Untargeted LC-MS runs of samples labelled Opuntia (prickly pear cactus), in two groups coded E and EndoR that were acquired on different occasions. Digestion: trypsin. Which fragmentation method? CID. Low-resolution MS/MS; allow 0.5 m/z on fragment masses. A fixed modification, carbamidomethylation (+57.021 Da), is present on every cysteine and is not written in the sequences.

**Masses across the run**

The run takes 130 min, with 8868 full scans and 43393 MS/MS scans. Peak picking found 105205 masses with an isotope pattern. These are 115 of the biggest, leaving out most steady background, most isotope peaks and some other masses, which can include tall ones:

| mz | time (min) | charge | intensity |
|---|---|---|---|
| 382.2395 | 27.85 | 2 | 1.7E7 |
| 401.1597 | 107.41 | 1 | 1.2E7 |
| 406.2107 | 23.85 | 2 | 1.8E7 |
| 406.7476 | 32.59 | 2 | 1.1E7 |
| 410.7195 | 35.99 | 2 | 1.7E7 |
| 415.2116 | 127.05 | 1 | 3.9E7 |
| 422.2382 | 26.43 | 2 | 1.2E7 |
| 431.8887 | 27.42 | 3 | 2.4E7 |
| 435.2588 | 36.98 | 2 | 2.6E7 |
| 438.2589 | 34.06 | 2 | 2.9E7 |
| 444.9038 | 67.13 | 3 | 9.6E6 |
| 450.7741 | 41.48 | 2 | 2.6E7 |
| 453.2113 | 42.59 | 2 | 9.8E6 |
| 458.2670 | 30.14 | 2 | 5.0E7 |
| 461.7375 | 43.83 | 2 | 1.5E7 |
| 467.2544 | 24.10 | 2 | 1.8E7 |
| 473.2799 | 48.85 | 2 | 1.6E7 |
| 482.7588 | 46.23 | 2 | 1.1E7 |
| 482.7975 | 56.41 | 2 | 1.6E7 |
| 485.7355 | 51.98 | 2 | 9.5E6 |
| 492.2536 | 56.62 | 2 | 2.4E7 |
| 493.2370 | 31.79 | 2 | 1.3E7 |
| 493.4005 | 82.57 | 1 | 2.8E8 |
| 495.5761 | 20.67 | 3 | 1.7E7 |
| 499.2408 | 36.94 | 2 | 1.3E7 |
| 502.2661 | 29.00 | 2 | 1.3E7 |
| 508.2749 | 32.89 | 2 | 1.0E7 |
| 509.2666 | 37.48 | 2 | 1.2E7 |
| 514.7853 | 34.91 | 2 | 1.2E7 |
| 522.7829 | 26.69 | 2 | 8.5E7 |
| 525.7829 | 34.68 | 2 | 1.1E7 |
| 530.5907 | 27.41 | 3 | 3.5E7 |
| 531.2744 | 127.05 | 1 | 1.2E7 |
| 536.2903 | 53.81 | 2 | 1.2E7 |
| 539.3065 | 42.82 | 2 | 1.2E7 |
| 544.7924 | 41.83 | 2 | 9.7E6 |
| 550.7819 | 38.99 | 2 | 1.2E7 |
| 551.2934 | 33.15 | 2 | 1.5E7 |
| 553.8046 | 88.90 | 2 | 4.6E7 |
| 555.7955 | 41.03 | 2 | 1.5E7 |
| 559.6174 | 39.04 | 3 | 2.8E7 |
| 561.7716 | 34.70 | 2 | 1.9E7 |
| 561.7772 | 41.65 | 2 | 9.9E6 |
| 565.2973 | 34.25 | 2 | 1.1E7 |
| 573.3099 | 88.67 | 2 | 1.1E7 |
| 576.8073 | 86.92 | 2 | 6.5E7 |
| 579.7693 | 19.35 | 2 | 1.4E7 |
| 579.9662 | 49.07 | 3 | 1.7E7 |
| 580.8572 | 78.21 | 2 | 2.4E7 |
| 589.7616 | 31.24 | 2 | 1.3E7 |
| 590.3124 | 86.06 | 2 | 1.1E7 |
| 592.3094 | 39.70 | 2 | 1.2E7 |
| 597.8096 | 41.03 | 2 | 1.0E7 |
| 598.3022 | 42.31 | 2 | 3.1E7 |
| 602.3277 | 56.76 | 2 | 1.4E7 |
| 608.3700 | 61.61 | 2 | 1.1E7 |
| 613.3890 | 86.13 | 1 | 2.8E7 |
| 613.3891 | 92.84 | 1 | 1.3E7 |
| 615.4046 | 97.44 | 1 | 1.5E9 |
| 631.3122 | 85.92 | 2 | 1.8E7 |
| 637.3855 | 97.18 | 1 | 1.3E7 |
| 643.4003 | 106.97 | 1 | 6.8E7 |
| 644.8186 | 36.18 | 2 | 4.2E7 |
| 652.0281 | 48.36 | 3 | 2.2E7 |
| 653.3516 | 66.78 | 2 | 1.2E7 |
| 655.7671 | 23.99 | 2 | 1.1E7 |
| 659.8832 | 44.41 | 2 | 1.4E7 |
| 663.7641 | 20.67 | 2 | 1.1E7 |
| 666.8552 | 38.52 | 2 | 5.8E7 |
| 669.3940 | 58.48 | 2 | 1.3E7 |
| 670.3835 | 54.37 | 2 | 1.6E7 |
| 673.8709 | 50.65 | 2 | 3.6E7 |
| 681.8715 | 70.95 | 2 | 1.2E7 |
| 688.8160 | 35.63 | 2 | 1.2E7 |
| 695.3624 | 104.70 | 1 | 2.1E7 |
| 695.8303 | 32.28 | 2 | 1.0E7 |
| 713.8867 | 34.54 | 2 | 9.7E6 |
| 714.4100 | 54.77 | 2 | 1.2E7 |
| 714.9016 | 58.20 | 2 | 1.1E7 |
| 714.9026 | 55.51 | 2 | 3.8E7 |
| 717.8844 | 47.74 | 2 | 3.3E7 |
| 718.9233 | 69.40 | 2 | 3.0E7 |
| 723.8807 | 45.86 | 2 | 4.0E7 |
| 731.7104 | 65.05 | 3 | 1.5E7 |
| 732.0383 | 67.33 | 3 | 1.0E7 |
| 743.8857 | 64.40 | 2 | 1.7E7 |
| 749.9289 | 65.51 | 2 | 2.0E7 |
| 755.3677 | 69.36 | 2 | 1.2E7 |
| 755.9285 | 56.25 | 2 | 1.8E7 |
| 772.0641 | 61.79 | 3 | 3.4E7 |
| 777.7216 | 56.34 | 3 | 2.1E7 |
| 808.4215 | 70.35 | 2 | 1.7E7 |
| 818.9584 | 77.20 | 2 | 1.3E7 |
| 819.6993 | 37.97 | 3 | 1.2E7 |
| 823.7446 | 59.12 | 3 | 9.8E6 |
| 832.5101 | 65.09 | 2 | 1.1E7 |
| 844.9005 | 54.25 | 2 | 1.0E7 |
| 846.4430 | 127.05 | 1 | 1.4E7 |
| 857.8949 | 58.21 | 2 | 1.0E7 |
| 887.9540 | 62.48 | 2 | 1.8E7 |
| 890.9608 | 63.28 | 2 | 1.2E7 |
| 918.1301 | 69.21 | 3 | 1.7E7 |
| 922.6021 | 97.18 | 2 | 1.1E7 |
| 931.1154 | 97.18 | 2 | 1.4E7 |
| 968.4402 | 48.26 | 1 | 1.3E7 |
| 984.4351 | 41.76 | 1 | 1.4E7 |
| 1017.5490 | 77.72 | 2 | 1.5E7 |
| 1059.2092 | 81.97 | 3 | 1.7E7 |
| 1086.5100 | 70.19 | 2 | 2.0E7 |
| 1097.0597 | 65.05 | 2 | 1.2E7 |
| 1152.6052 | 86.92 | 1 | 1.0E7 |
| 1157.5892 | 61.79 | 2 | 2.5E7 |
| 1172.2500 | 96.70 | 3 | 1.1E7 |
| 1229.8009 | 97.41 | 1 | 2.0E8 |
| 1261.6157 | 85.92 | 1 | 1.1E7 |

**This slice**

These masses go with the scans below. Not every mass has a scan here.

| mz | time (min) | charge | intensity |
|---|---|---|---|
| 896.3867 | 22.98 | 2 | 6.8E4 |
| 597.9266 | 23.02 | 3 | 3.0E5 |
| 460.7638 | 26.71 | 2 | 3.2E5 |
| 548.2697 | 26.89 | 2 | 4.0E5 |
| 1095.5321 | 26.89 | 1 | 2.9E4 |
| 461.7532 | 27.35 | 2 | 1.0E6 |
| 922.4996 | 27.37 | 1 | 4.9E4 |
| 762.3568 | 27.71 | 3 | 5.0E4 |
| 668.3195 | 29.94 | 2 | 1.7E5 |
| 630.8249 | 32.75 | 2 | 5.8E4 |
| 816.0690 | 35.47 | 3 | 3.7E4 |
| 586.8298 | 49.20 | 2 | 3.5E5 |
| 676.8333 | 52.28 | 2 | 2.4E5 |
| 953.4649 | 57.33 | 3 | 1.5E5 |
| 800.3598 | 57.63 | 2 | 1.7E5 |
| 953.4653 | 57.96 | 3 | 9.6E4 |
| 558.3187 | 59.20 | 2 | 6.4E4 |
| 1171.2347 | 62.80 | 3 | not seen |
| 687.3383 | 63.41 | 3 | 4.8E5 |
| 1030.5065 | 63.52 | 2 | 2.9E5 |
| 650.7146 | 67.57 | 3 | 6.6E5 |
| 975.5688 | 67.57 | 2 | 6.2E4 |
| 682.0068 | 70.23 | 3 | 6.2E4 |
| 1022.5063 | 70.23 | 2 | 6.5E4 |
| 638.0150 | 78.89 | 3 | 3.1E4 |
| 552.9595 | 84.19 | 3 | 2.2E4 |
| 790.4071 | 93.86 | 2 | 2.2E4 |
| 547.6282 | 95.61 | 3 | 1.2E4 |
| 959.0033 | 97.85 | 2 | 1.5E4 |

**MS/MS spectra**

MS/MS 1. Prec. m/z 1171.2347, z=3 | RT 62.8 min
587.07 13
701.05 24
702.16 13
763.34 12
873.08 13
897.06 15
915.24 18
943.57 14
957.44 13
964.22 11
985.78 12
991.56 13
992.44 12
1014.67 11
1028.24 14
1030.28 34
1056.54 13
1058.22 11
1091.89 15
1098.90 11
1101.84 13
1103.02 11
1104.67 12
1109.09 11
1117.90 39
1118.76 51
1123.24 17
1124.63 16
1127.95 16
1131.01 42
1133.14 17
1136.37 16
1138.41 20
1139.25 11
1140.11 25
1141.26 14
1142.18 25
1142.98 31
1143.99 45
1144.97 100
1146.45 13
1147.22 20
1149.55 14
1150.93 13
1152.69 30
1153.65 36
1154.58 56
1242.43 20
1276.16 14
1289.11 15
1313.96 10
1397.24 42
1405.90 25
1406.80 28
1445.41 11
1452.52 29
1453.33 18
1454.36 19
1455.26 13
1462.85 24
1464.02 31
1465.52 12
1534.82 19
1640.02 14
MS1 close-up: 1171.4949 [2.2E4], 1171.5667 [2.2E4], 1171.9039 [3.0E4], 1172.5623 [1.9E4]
Call: KADEN[Deamidated]GAPITYDPSLTDGAAAPQQALTLNPEDAR (confidence 35%)
Assigned peaks:
1118.76,y22++
1534.82,y30++
1030.28,b21++
1142.98,b23++
1397.24,b28-H2O++
1454.36,b29-H2O++

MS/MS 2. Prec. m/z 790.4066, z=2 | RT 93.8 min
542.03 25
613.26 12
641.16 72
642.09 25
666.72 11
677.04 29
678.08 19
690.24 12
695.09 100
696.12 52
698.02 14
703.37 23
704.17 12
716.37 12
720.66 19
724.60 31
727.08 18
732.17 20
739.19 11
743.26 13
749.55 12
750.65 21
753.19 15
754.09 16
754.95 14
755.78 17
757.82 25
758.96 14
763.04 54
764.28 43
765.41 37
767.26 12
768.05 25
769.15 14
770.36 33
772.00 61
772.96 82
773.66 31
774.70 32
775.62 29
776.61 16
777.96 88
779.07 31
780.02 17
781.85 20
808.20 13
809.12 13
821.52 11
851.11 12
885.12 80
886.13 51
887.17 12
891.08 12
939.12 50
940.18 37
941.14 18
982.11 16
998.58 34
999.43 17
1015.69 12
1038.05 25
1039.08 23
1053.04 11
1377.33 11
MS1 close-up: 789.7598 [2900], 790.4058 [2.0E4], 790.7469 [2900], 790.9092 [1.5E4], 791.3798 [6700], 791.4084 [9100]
Call: no confident match

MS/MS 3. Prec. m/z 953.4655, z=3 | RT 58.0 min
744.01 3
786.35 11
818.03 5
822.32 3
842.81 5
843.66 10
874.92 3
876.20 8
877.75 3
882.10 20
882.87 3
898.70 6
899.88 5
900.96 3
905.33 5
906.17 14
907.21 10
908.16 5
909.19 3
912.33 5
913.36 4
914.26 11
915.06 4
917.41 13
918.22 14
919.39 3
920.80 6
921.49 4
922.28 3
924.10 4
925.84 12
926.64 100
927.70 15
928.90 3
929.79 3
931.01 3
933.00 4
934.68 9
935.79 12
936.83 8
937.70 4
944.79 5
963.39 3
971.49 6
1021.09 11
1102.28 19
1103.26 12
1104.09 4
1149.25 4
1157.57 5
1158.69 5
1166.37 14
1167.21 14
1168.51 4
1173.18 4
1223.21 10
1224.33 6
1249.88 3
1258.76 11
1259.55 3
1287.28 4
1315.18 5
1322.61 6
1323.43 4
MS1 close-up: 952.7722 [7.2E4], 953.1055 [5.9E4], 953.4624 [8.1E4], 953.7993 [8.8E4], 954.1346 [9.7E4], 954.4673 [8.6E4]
Call: TLQALQYVQQNPDEVCPAGWKP[Oxidation]GDK (confidence 40%); alternatively TLQALQYVQQNPDEVCPAGW[Oxidation]KPGDK (confidence 25%)
The fragments leave the site open.
Assigned peaks (best match):
843.66,y15++
1021.09,y18++
1166.37,y20++
1223.21,y21++
1258.76,y22++
882.10,y23+++
917.41,b8
786.35,y14++ or y7-NH3

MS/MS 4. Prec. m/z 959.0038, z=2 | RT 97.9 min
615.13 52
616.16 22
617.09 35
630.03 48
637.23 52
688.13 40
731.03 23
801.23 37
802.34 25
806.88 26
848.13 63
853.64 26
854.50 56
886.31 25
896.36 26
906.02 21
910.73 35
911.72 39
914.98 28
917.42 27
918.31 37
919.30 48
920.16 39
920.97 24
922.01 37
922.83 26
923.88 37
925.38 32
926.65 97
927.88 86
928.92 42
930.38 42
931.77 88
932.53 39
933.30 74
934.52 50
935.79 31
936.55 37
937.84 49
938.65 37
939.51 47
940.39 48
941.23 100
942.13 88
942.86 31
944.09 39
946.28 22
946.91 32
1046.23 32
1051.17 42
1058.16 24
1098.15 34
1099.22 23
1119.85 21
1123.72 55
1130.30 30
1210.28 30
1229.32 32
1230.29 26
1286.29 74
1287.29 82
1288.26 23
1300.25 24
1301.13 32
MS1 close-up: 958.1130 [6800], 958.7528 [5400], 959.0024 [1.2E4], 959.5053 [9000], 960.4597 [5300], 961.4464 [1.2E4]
Call: no peptide assigned

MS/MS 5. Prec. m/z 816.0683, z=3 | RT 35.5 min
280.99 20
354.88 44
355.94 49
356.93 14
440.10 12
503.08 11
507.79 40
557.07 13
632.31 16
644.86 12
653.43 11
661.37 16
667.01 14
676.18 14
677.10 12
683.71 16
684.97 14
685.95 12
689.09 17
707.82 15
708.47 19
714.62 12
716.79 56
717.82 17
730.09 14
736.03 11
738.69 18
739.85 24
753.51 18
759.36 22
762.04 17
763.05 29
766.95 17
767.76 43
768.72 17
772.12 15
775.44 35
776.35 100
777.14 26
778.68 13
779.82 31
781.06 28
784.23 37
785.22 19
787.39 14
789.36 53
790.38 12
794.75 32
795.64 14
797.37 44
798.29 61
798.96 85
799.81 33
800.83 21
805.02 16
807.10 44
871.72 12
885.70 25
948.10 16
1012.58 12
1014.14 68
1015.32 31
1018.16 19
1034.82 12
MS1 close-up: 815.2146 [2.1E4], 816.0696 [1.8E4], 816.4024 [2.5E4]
Call: KM[Oxidation]VSIEGGEGGDQQPQIAAAATSGK (confidence 35%)
Assigned peaks:
676.18,y8
789.36,y9
507.79,y11++
716.79,b14++
948.10,b19-H2O++
790.38,y9 isotope

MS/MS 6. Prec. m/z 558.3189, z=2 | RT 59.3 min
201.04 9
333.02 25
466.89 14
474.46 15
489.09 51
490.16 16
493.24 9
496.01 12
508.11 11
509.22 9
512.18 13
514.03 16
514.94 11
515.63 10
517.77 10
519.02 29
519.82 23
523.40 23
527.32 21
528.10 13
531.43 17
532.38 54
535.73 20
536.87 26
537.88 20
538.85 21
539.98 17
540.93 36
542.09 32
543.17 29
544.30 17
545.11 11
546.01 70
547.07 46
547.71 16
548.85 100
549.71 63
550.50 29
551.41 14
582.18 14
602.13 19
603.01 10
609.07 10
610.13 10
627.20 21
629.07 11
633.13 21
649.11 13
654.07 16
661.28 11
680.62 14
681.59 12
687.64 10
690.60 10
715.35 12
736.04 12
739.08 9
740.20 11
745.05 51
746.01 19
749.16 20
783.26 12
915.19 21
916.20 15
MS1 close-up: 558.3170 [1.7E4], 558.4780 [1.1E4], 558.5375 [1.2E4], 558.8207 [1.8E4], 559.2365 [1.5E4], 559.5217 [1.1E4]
Call: SIAELLGVDAK (confidence 98%)
Assigned peaks:
333.02,y3
489.09,y5
602.13,y6
715.35,y7
201.04,b2
627.20,b6
783.26,b8
548.85,precursor-H2O++
490.16,y5 isotope

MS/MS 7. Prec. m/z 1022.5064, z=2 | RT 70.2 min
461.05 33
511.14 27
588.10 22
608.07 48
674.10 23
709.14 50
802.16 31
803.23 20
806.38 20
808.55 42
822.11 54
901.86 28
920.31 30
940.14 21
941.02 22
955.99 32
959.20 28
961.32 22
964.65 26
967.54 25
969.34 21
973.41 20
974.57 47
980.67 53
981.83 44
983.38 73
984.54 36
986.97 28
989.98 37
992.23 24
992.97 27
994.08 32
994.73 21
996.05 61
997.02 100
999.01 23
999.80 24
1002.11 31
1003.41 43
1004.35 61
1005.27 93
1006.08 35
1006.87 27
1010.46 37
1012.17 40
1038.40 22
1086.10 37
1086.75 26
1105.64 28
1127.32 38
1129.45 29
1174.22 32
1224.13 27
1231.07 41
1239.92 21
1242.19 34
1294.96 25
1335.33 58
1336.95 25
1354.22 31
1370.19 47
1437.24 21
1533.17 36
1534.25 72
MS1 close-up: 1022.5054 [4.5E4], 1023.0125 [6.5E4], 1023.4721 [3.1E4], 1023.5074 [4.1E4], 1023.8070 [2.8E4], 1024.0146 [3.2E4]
Call: GALVGLYQDSSMLTFEGQK (confidence 99%)
Assigned peaks:
461.05,y4
608.07,y5
709.14,y6
822.11,y7
1127.32,y10
1242.19,y11
1370.19,y12
901.86,y16++
994.08,y18++
511.14,b6
674.10,b7
802.16,b8
1004.35,b10
1335.33,b13
803.23,b8 isotope

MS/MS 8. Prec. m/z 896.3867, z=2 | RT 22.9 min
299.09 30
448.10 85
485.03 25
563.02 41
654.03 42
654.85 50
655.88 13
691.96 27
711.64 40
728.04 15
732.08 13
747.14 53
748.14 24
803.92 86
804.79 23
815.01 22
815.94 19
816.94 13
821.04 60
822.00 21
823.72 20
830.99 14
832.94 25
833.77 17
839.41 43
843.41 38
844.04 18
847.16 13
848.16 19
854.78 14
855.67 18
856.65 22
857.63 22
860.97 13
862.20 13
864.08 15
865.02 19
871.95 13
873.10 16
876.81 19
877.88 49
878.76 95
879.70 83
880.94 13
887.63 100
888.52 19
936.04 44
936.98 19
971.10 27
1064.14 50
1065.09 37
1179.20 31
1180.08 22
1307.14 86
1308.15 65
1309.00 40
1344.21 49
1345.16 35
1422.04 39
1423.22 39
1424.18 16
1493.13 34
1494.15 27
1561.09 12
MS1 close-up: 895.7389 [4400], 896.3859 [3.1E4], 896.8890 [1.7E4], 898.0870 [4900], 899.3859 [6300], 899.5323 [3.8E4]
Call: NALADGADKDEEDSEGR (confidence 99%)
Assigned peaks:
448.10,y4
563.02,y5
691.96,y6
821.04,y7
936.04,y8
1064.14,y9
1179.20,y10
1307.14,y12
654.03,y12++
711.64,y13++
1493.13,y14
747.14,y14++
839.41,y16++
299.09,b3
485.03,b5
728.04,b8
971.10,b10
1344.21,b13
822.00,y7 isotope
936.98,y8 isotope
1065.09,y9 isotope
1180.08,y10 isotope
1308.15,y12 isotope
1345.16,b13 isotope
1494.15,y14 isotope

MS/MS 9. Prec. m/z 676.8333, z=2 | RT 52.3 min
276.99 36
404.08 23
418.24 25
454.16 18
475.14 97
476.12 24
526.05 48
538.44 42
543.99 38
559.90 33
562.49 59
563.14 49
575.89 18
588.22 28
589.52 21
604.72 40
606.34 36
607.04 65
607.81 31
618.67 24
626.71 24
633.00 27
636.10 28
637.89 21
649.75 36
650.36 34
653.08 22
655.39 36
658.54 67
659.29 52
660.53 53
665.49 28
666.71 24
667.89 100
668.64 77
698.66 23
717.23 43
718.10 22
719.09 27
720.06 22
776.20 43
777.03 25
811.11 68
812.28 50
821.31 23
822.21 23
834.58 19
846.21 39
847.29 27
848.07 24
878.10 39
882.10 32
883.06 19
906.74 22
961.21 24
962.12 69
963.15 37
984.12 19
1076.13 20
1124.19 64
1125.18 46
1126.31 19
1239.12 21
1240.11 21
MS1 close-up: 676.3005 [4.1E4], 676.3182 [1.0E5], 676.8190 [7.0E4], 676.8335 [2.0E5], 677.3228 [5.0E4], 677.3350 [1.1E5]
Call: IDYDEEIGSALK (confidence 99%)
Assigned peaks:
418.24,y4
475.14,y5
588.22,y6
717.23,y7
846.21,y8
961.21,y9
1124.19,y10
562.49,y10++
1239.12,y11
636.10,b5
878.10,b7
667.89,precursor-H2O++
476.12,y5 isotope
718.10,y7 isotope
847.29,y8 isotope
1125.18,y10 isotope
1240.11,y11 isotope

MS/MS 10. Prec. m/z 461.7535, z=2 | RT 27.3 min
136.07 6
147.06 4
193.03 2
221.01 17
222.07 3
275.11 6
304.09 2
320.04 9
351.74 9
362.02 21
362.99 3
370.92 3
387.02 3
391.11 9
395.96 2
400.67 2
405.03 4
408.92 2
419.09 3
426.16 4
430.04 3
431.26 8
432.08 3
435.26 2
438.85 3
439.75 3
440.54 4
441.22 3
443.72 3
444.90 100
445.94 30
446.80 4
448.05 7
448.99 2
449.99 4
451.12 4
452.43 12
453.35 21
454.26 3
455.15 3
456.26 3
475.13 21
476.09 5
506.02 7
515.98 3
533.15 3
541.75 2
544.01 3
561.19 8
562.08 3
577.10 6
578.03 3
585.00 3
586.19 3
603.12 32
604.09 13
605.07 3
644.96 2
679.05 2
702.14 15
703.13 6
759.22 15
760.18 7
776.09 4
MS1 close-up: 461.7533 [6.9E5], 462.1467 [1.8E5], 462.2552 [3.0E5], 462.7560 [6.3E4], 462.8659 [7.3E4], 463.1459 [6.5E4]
Call: YGVQLSQK (confidence 99%)
Assigned peaks:
147.06,y1
275.11,y2
362.02,y3
475.13,y4
603.12,y5
702.14,y6
351.74,y6++
221.01,b2
320.04,b3
448.05,b4
561.19,b5
586.19,y5-NH3
430.04,b4-H2O
193.03,a2
759.22,y7 or b7-NH3
452.43,precursor-H2O++
362.99,y3 isotope
448.99,b4 isotope
476.09,y4 isotope
562.08,b5 isotope
604.09,y5 isotope
703.13,y6 isotope

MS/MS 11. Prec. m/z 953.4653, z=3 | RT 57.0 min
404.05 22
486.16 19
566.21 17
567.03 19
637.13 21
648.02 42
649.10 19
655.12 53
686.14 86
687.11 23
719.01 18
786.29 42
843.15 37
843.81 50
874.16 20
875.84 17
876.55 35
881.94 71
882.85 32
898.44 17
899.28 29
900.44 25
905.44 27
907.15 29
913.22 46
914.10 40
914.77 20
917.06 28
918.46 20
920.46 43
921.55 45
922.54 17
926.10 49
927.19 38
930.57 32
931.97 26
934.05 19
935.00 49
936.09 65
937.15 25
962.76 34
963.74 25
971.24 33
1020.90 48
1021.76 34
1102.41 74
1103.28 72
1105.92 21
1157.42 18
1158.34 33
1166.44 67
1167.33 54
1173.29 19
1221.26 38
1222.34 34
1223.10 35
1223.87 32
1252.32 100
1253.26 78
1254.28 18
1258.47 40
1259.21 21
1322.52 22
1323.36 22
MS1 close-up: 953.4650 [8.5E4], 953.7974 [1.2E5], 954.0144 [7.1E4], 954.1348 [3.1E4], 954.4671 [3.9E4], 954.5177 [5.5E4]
Call: TLQALQYVQQNPDEVCPAGWKP[Oxidation]GDK (confidence 35%); alternatively TLQALQYVQQNPDEVCPAGW[Oxidation]KPGDK (confidence 30%)
The fragments leave the site open.
Assigned peaks (best match):
566.21,y10++
786.29,y14++
843.81,y15++
648.02,y17+++
1020.90,y18++
1102.41,y19++
1166.44,y20++
1223.10,y21++
1258.47,y22++
1322.52,y23++
898.44,y16-H2O++
971.24,y17++ or y9

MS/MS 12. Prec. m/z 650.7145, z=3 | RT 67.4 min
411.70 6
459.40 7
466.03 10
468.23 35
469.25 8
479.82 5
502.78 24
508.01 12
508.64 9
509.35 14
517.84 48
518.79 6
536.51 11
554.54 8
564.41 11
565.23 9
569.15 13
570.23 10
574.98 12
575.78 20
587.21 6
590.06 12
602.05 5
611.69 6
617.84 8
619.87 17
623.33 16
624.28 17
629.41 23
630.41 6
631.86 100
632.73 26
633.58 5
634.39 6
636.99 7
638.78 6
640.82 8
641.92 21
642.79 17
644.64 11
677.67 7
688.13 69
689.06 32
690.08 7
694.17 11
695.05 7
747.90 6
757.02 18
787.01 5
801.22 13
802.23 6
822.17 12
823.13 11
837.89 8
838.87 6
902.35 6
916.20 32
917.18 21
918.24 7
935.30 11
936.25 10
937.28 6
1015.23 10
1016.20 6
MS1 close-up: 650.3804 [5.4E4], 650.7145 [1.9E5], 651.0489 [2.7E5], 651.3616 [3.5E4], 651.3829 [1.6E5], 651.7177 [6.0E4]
Call: KNVNLPGVIVDLPTLTEK (confidence 99%)
Assigned peaks:
688.13,y6
801.22,y7
916.20,y8
508.01,y9++
747.90,y14++
569.15,b5
411.70,b8++
935.30,b9
468.23,b9++
517.84,b10++
631.86,b12++
837.89,b16++
644.64,precursor-H2O+++
689.06,y6 isotope
802.23,y7 isotope
917.18,y8 isotope

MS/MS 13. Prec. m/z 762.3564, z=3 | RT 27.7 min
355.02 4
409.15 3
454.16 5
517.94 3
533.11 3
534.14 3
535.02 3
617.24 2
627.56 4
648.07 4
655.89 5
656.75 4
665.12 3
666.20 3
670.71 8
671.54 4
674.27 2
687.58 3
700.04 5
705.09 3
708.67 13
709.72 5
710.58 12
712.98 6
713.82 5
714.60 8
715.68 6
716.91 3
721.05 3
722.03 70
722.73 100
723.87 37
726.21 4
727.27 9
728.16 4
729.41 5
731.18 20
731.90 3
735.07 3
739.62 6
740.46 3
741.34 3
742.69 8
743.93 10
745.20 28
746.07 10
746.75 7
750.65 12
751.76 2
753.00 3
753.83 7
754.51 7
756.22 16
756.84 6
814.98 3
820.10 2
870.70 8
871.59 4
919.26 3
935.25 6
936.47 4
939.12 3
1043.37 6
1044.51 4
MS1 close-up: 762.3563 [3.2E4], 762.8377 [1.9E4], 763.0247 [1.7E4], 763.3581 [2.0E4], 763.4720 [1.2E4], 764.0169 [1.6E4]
Call: QASEETDAISGEKPDGTPNPNK (confidence 90%)
Assigned peaks:
870.70,y17++
722.73,b14++
727.27,y7 or y14++

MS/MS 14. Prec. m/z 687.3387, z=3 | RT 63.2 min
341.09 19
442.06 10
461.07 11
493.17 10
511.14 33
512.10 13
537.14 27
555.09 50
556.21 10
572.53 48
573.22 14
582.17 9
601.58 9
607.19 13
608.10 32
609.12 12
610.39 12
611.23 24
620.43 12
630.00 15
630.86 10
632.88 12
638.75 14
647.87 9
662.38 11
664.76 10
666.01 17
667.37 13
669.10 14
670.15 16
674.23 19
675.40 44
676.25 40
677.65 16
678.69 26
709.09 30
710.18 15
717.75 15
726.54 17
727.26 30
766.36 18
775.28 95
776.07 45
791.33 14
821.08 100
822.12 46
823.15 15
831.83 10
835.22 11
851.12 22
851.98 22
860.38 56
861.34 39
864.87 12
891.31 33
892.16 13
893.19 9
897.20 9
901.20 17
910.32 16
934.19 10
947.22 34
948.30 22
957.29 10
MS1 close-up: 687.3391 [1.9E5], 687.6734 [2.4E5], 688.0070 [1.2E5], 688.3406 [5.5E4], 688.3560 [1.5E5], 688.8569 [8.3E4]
Against scan 7, this peptide measures about 16.00 Da heavier. Recurring here: scan 7's b6, b7, y4, y5 and y6.
Call: GALVGLYQDSSM[Oxidation]LTFEGQK (confidence 99%)
Assigned peaks:
461.07,y4
608.10,y5
709.09,y6
572.53,y10++
775.28,y13++
831.83,y14++
860.38,y15++
341.09,b4
511.14,b6
674.23,b7
864.87,b16++
493.17,b6-H2O
957.29,b18++ or y17-H2O++
512.10,b6 isotope
609.12,y5 isotope
710.18,y6 isotope

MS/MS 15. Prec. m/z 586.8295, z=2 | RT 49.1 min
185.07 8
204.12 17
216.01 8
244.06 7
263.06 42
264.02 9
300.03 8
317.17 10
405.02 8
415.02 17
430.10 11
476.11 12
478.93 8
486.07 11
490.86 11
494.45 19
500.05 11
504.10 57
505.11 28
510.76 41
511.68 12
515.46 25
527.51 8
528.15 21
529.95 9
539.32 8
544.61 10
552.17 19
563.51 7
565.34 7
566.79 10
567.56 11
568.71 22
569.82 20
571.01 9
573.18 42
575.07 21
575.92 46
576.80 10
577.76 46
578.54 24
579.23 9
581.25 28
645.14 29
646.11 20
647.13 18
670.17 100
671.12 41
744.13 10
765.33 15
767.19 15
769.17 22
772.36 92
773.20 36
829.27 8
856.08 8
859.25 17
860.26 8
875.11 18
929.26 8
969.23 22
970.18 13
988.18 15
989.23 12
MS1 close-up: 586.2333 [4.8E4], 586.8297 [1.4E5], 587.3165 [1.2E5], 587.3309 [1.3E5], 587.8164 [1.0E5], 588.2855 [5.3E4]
Call: IAEDVSQLIGK (confidence 99%)
Assigned peaks:
204.12,y2
317.17,y3
430.10,y4
645.14,y6
744.13,y7
859.25,y8
988.18,y9
185.07,b2
528.15,b5
856.08,b8
969.23,b9
300.03,y3-NH3
577.76,precursor-H2O++
860.26,y8 isotope
970.18,b9 isotope
989.23,y9 isotope

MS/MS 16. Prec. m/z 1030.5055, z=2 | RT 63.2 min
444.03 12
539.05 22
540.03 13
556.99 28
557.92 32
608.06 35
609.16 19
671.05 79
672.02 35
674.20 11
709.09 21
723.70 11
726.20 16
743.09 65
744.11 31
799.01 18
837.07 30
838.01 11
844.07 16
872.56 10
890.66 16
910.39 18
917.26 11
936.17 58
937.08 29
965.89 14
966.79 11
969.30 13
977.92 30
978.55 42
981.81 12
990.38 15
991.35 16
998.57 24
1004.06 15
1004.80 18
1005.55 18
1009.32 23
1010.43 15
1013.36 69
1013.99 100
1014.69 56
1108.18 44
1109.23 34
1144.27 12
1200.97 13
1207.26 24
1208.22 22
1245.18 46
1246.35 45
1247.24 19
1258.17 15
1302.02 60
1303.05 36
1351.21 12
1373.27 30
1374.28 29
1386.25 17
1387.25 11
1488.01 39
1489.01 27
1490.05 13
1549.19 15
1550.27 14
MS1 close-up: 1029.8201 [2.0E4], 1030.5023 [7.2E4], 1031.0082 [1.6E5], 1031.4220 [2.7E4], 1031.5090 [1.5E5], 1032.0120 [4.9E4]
Call: GALVGLYQDSSM[Oxidation]LTFEGQK (confidence 90%)
Assigned peaks:
608.06,y5
969.30,y8
674.20,b7

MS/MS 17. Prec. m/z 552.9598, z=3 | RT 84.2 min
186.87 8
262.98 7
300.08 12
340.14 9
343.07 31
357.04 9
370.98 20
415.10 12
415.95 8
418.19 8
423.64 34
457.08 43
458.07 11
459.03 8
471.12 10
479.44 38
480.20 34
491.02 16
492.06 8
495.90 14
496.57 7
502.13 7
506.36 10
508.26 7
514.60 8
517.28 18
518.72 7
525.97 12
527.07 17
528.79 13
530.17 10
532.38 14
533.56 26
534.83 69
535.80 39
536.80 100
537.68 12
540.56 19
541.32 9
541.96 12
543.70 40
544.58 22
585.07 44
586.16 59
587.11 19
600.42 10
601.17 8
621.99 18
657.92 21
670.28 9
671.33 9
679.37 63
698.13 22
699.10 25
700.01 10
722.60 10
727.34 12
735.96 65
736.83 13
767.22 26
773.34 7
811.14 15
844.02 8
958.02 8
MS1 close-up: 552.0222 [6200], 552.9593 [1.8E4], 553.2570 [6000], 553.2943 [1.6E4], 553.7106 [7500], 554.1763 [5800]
Call: DAIDAVLLM[Oxidation]IENPAR (confidence 80%); alternatively DAVEAVLLM[Oxidation]IENPAR (confidence 20%)
Another sequence also explains some of the peaks.
Assigned peaks (best match):
343.07,y3
457.08,y4
586.16,y5
699.10,y6
423.64,y7++
536.80,y9++
621.99,y11++
679.37,y12++
735.96,y13++
186.87,b2
300.08,b3
415.10,b4
585.07,b6
698.13,b7
479.44,b9++
657.92,b12++
527.07,b10-H2O++
587.11,y5 isotope
700.01,y6 isotope

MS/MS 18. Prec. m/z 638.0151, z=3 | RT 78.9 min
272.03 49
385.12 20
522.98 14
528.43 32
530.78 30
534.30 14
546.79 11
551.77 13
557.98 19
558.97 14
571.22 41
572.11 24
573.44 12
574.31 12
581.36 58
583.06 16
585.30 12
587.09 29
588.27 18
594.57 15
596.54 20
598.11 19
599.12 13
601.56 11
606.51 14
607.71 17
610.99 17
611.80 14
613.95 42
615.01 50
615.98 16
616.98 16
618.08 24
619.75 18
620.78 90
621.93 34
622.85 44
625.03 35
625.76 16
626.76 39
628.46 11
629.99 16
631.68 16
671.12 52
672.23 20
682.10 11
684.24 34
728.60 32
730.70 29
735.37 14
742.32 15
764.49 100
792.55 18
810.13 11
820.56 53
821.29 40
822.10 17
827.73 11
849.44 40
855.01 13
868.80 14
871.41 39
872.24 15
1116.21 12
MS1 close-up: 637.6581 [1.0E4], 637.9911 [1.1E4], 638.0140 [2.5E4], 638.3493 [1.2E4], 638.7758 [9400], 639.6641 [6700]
Call: AVVGNAFAGADAALIDALPR (confidence 90%)
Assigned peaks:
272.03,y2
385.12,y3
571.22,y5
684.24,y6
871.41,y18++
522.98,b12++
615.01,b14++
671.12,b15++
728.60,b16++
764.49,b17++
821.29,b18++

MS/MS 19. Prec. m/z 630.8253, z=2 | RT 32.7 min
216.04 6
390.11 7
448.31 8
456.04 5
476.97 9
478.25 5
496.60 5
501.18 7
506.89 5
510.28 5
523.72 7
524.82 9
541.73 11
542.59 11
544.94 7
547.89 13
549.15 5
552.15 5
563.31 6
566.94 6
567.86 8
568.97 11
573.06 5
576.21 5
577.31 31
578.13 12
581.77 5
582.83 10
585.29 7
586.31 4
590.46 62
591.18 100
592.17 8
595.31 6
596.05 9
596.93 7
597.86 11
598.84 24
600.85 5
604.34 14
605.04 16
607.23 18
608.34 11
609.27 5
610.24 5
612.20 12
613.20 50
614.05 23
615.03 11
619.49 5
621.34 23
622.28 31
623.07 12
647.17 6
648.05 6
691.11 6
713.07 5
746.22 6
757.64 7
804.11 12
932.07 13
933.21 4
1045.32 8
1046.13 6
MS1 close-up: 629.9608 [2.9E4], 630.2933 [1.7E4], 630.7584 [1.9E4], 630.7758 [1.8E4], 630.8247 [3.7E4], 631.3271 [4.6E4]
Call: SQIGEVVASGEGK (confidence 99%)
Assigned peaks:
390.11,y4
476.97,y5
547.89,y6
647.17,y7
746.22,y8
932.07,y10
1045.32,y11
713.07,b7
596.05,b6-H2O
621.34,precursor-H2O++
933.21,y10 isotope
1046.13,y11 isotope

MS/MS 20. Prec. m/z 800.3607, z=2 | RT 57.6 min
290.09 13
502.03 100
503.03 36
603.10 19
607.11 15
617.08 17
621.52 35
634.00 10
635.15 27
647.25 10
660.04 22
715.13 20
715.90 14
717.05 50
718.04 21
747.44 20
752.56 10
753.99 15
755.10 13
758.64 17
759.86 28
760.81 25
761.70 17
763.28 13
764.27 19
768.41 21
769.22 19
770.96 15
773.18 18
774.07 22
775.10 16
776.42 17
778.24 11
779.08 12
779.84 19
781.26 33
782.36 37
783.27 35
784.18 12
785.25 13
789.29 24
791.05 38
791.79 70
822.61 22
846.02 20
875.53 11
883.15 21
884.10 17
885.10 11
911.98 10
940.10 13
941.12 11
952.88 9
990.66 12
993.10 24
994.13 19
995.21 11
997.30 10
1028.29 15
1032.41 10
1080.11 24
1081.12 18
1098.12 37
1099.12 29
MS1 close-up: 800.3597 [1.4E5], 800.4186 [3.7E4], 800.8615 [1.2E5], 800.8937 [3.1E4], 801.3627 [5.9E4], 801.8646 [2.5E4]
Call: GIYCIFEGGTPDDR (confidence 99%)
Assigned peaks:
502.03,y4
603.10,y5
660.04,y6
717.05,y7
846.02,y8
993.10,y9
715.13,y12++
607.11,b5
753.99,b6
883.15,b7
940.10,b8
997.30,b9
791.05,precursor-H2O++
503.03,y4 isotope
718.04,y7 isotope
994.13,y9 isotope

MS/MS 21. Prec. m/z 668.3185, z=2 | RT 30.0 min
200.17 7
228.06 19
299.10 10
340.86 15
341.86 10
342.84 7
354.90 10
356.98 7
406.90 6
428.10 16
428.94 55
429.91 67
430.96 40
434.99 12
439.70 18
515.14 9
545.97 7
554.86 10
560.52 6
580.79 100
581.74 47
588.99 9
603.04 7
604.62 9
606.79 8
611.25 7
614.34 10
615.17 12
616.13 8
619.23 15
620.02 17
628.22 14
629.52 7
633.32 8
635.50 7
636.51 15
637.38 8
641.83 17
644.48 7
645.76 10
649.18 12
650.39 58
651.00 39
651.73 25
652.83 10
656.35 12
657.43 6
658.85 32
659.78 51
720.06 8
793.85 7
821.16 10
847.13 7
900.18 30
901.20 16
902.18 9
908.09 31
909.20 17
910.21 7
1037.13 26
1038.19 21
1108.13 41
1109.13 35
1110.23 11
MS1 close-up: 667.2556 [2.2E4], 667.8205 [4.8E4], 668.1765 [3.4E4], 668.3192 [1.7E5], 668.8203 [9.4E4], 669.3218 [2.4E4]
Call: NLAESTTDEDLK (confidence 99%)
Assigned peaks:
619.23,y5
720.06,y6
821.16,y7
908.09,y8
1037.13,y9
1108.13,y10
611.25,y11++
228.06,b2
299.10,b3
428.10,b4
515.14,b5
356.98,y3-H2O
658.85,precursor-H2O++
909.20,y8 isotope
1038.19,y9 isotope
1109.13,y10 isotope

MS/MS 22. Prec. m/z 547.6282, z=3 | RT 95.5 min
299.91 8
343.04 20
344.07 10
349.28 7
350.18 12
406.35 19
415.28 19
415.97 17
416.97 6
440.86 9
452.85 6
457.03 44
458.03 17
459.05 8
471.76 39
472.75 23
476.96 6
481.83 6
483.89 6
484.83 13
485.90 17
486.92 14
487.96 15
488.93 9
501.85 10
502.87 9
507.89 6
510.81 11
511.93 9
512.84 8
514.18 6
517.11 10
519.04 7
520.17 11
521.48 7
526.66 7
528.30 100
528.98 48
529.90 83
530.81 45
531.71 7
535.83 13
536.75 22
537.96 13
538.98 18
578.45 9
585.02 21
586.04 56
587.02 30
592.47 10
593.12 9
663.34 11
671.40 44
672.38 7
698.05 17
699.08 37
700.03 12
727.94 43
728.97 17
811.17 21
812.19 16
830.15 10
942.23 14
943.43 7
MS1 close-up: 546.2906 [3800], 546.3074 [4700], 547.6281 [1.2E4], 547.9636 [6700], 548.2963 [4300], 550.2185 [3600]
Call: DAIDAVLLMIENPAR (confidence 70%); alternatively DAVEAVLLMIENPAR (confidence 30%)
Another sequence also explains some of the peaks.
Assigned peaks (best match):
343.04,y3
457.03,y4
586.04,y5
699.08,y6
830.15,y7
415.97,y7++
528.98,y9++
578.45,y10++
671.40,y12++
727.94,y13++
299.91,b3
485.90,b5
585.02,b6
811.17,b8
942.23,b9
471.76,b9++
528.30,b10++
519.04,b10-H2O++
350.18,y6++ or b7++
698.05,b7 or b13++
458.03,y4 isotope
700.03,y6 isotope

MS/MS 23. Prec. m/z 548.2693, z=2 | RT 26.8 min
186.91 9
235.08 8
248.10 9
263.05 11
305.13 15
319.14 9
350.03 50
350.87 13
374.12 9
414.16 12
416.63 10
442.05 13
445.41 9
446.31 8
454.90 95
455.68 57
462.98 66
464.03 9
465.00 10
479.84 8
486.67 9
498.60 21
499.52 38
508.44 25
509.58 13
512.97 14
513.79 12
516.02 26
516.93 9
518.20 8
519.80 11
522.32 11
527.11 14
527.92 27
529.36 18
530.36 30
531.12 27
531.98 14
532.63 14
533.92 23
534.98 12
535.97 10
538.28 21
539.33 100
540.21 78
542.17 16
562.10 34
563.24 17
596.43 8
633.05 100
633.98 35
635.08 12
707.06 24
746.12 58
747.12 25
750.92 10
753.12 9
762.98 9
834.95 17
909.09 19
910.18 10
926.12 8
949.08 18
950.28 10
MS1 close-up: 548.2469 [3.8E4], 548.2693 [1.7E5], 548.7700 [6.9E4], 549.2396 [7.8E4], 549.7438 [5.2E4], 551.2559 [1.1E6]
Call: DAYLANEATK (confidence 99%)
Assigned peaks:
248.10,y2
319.14,y3
562.10,y5
633.05,y6
746.12,y7
909.09,y8
454.90,y8++
186.91,b2
350.03,b3
462.98,b4
533.92,b5
949.08,b9
516.02,b5-H2O
539.33,precursor-H2O++
350.87,b3 isotope
464.03,b4 isotope
516.93,b5-H2O isotope
563.24,y5 isotope
633.98,y6 isotope
747.12,y7 isotope
910.18,y8 isotope

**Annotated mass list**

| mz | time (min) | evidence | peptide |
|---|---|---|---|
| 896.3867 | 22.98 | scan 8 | NALADGADKDEEDSEGR |
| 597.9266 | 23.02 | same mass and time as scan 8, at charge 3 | NALADGADKDEEDSEGR |
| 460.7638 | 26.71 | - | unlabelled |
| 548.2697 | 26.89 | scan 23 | DAYLANEATK |
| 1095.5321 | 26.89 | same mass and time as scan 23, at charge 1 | DAYLANEATK |
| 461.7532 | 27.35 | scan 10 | YGVQLSQK |
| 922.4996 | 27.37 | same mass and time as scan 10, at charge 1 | YGVQLSQK |
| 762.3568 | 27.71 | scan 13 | QASEETDAISGEKPDGTPNPNK |
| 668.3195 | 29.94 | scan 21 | NLAESTTDEDLK |
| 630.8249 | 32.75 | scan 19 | SQIGEVVASGEGK |
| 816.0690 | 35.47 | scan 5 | KM[Oxidation]VSIEGGEGGDQQPQIAAAATSGK (only a guess) |
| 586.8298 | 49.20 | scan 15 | IAEDVSQLIGK |
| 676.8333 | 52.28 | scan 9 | IDYDEEIGSALK |
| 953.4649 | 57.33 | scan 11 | TLQALQYVQQNPDEVCPAGWKP[Oxidation]GDK (only a guess) |
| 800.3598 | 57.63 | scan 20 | GIYCIFEGGTPDDR |
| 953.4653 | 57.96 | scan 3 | TLQALQYVQQNPDEVCPAGWKP[Oxidation]GDK (only a guess) |
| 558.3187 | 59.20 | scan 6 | SIAELLGVDAK |
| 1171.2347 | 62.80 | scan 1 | KADEN[Deamidated]GAPITYDPSLTDGAAAPQQALTLNPEDAR (only a guess) |
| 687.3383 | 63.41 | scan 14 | GALVGLYQDSSM[Oxidation]LTFEGQK |
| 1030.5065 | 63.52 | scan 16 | GALVGLYQDSSM[Oxidation]LTFEGQK |
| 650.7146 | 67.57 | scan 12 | KNVNLPGVIVDLPTLTEK |
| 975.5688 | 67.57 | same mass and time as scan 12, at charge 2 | KNVNLPGVIVDLPTLTEK |
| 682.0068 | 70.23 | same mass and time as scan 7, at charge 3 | GALVGLYQDSSMLTFEGQK |
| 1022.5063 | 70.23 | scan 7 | GALVGLYQDSSMLTFEGQK |
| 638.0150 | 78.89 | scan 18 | AVVGNAFAGADAALIDALPR |
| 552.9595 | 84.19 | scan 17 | DAIDAVLLM[Oxidation]IENPAR (uncertain) |
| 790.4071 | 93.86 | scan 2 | unlabelled |
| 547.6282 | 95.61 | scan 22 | DAIDAVLLMIENPAR (uncertain) |
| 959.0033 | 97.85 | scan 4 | unlabelled |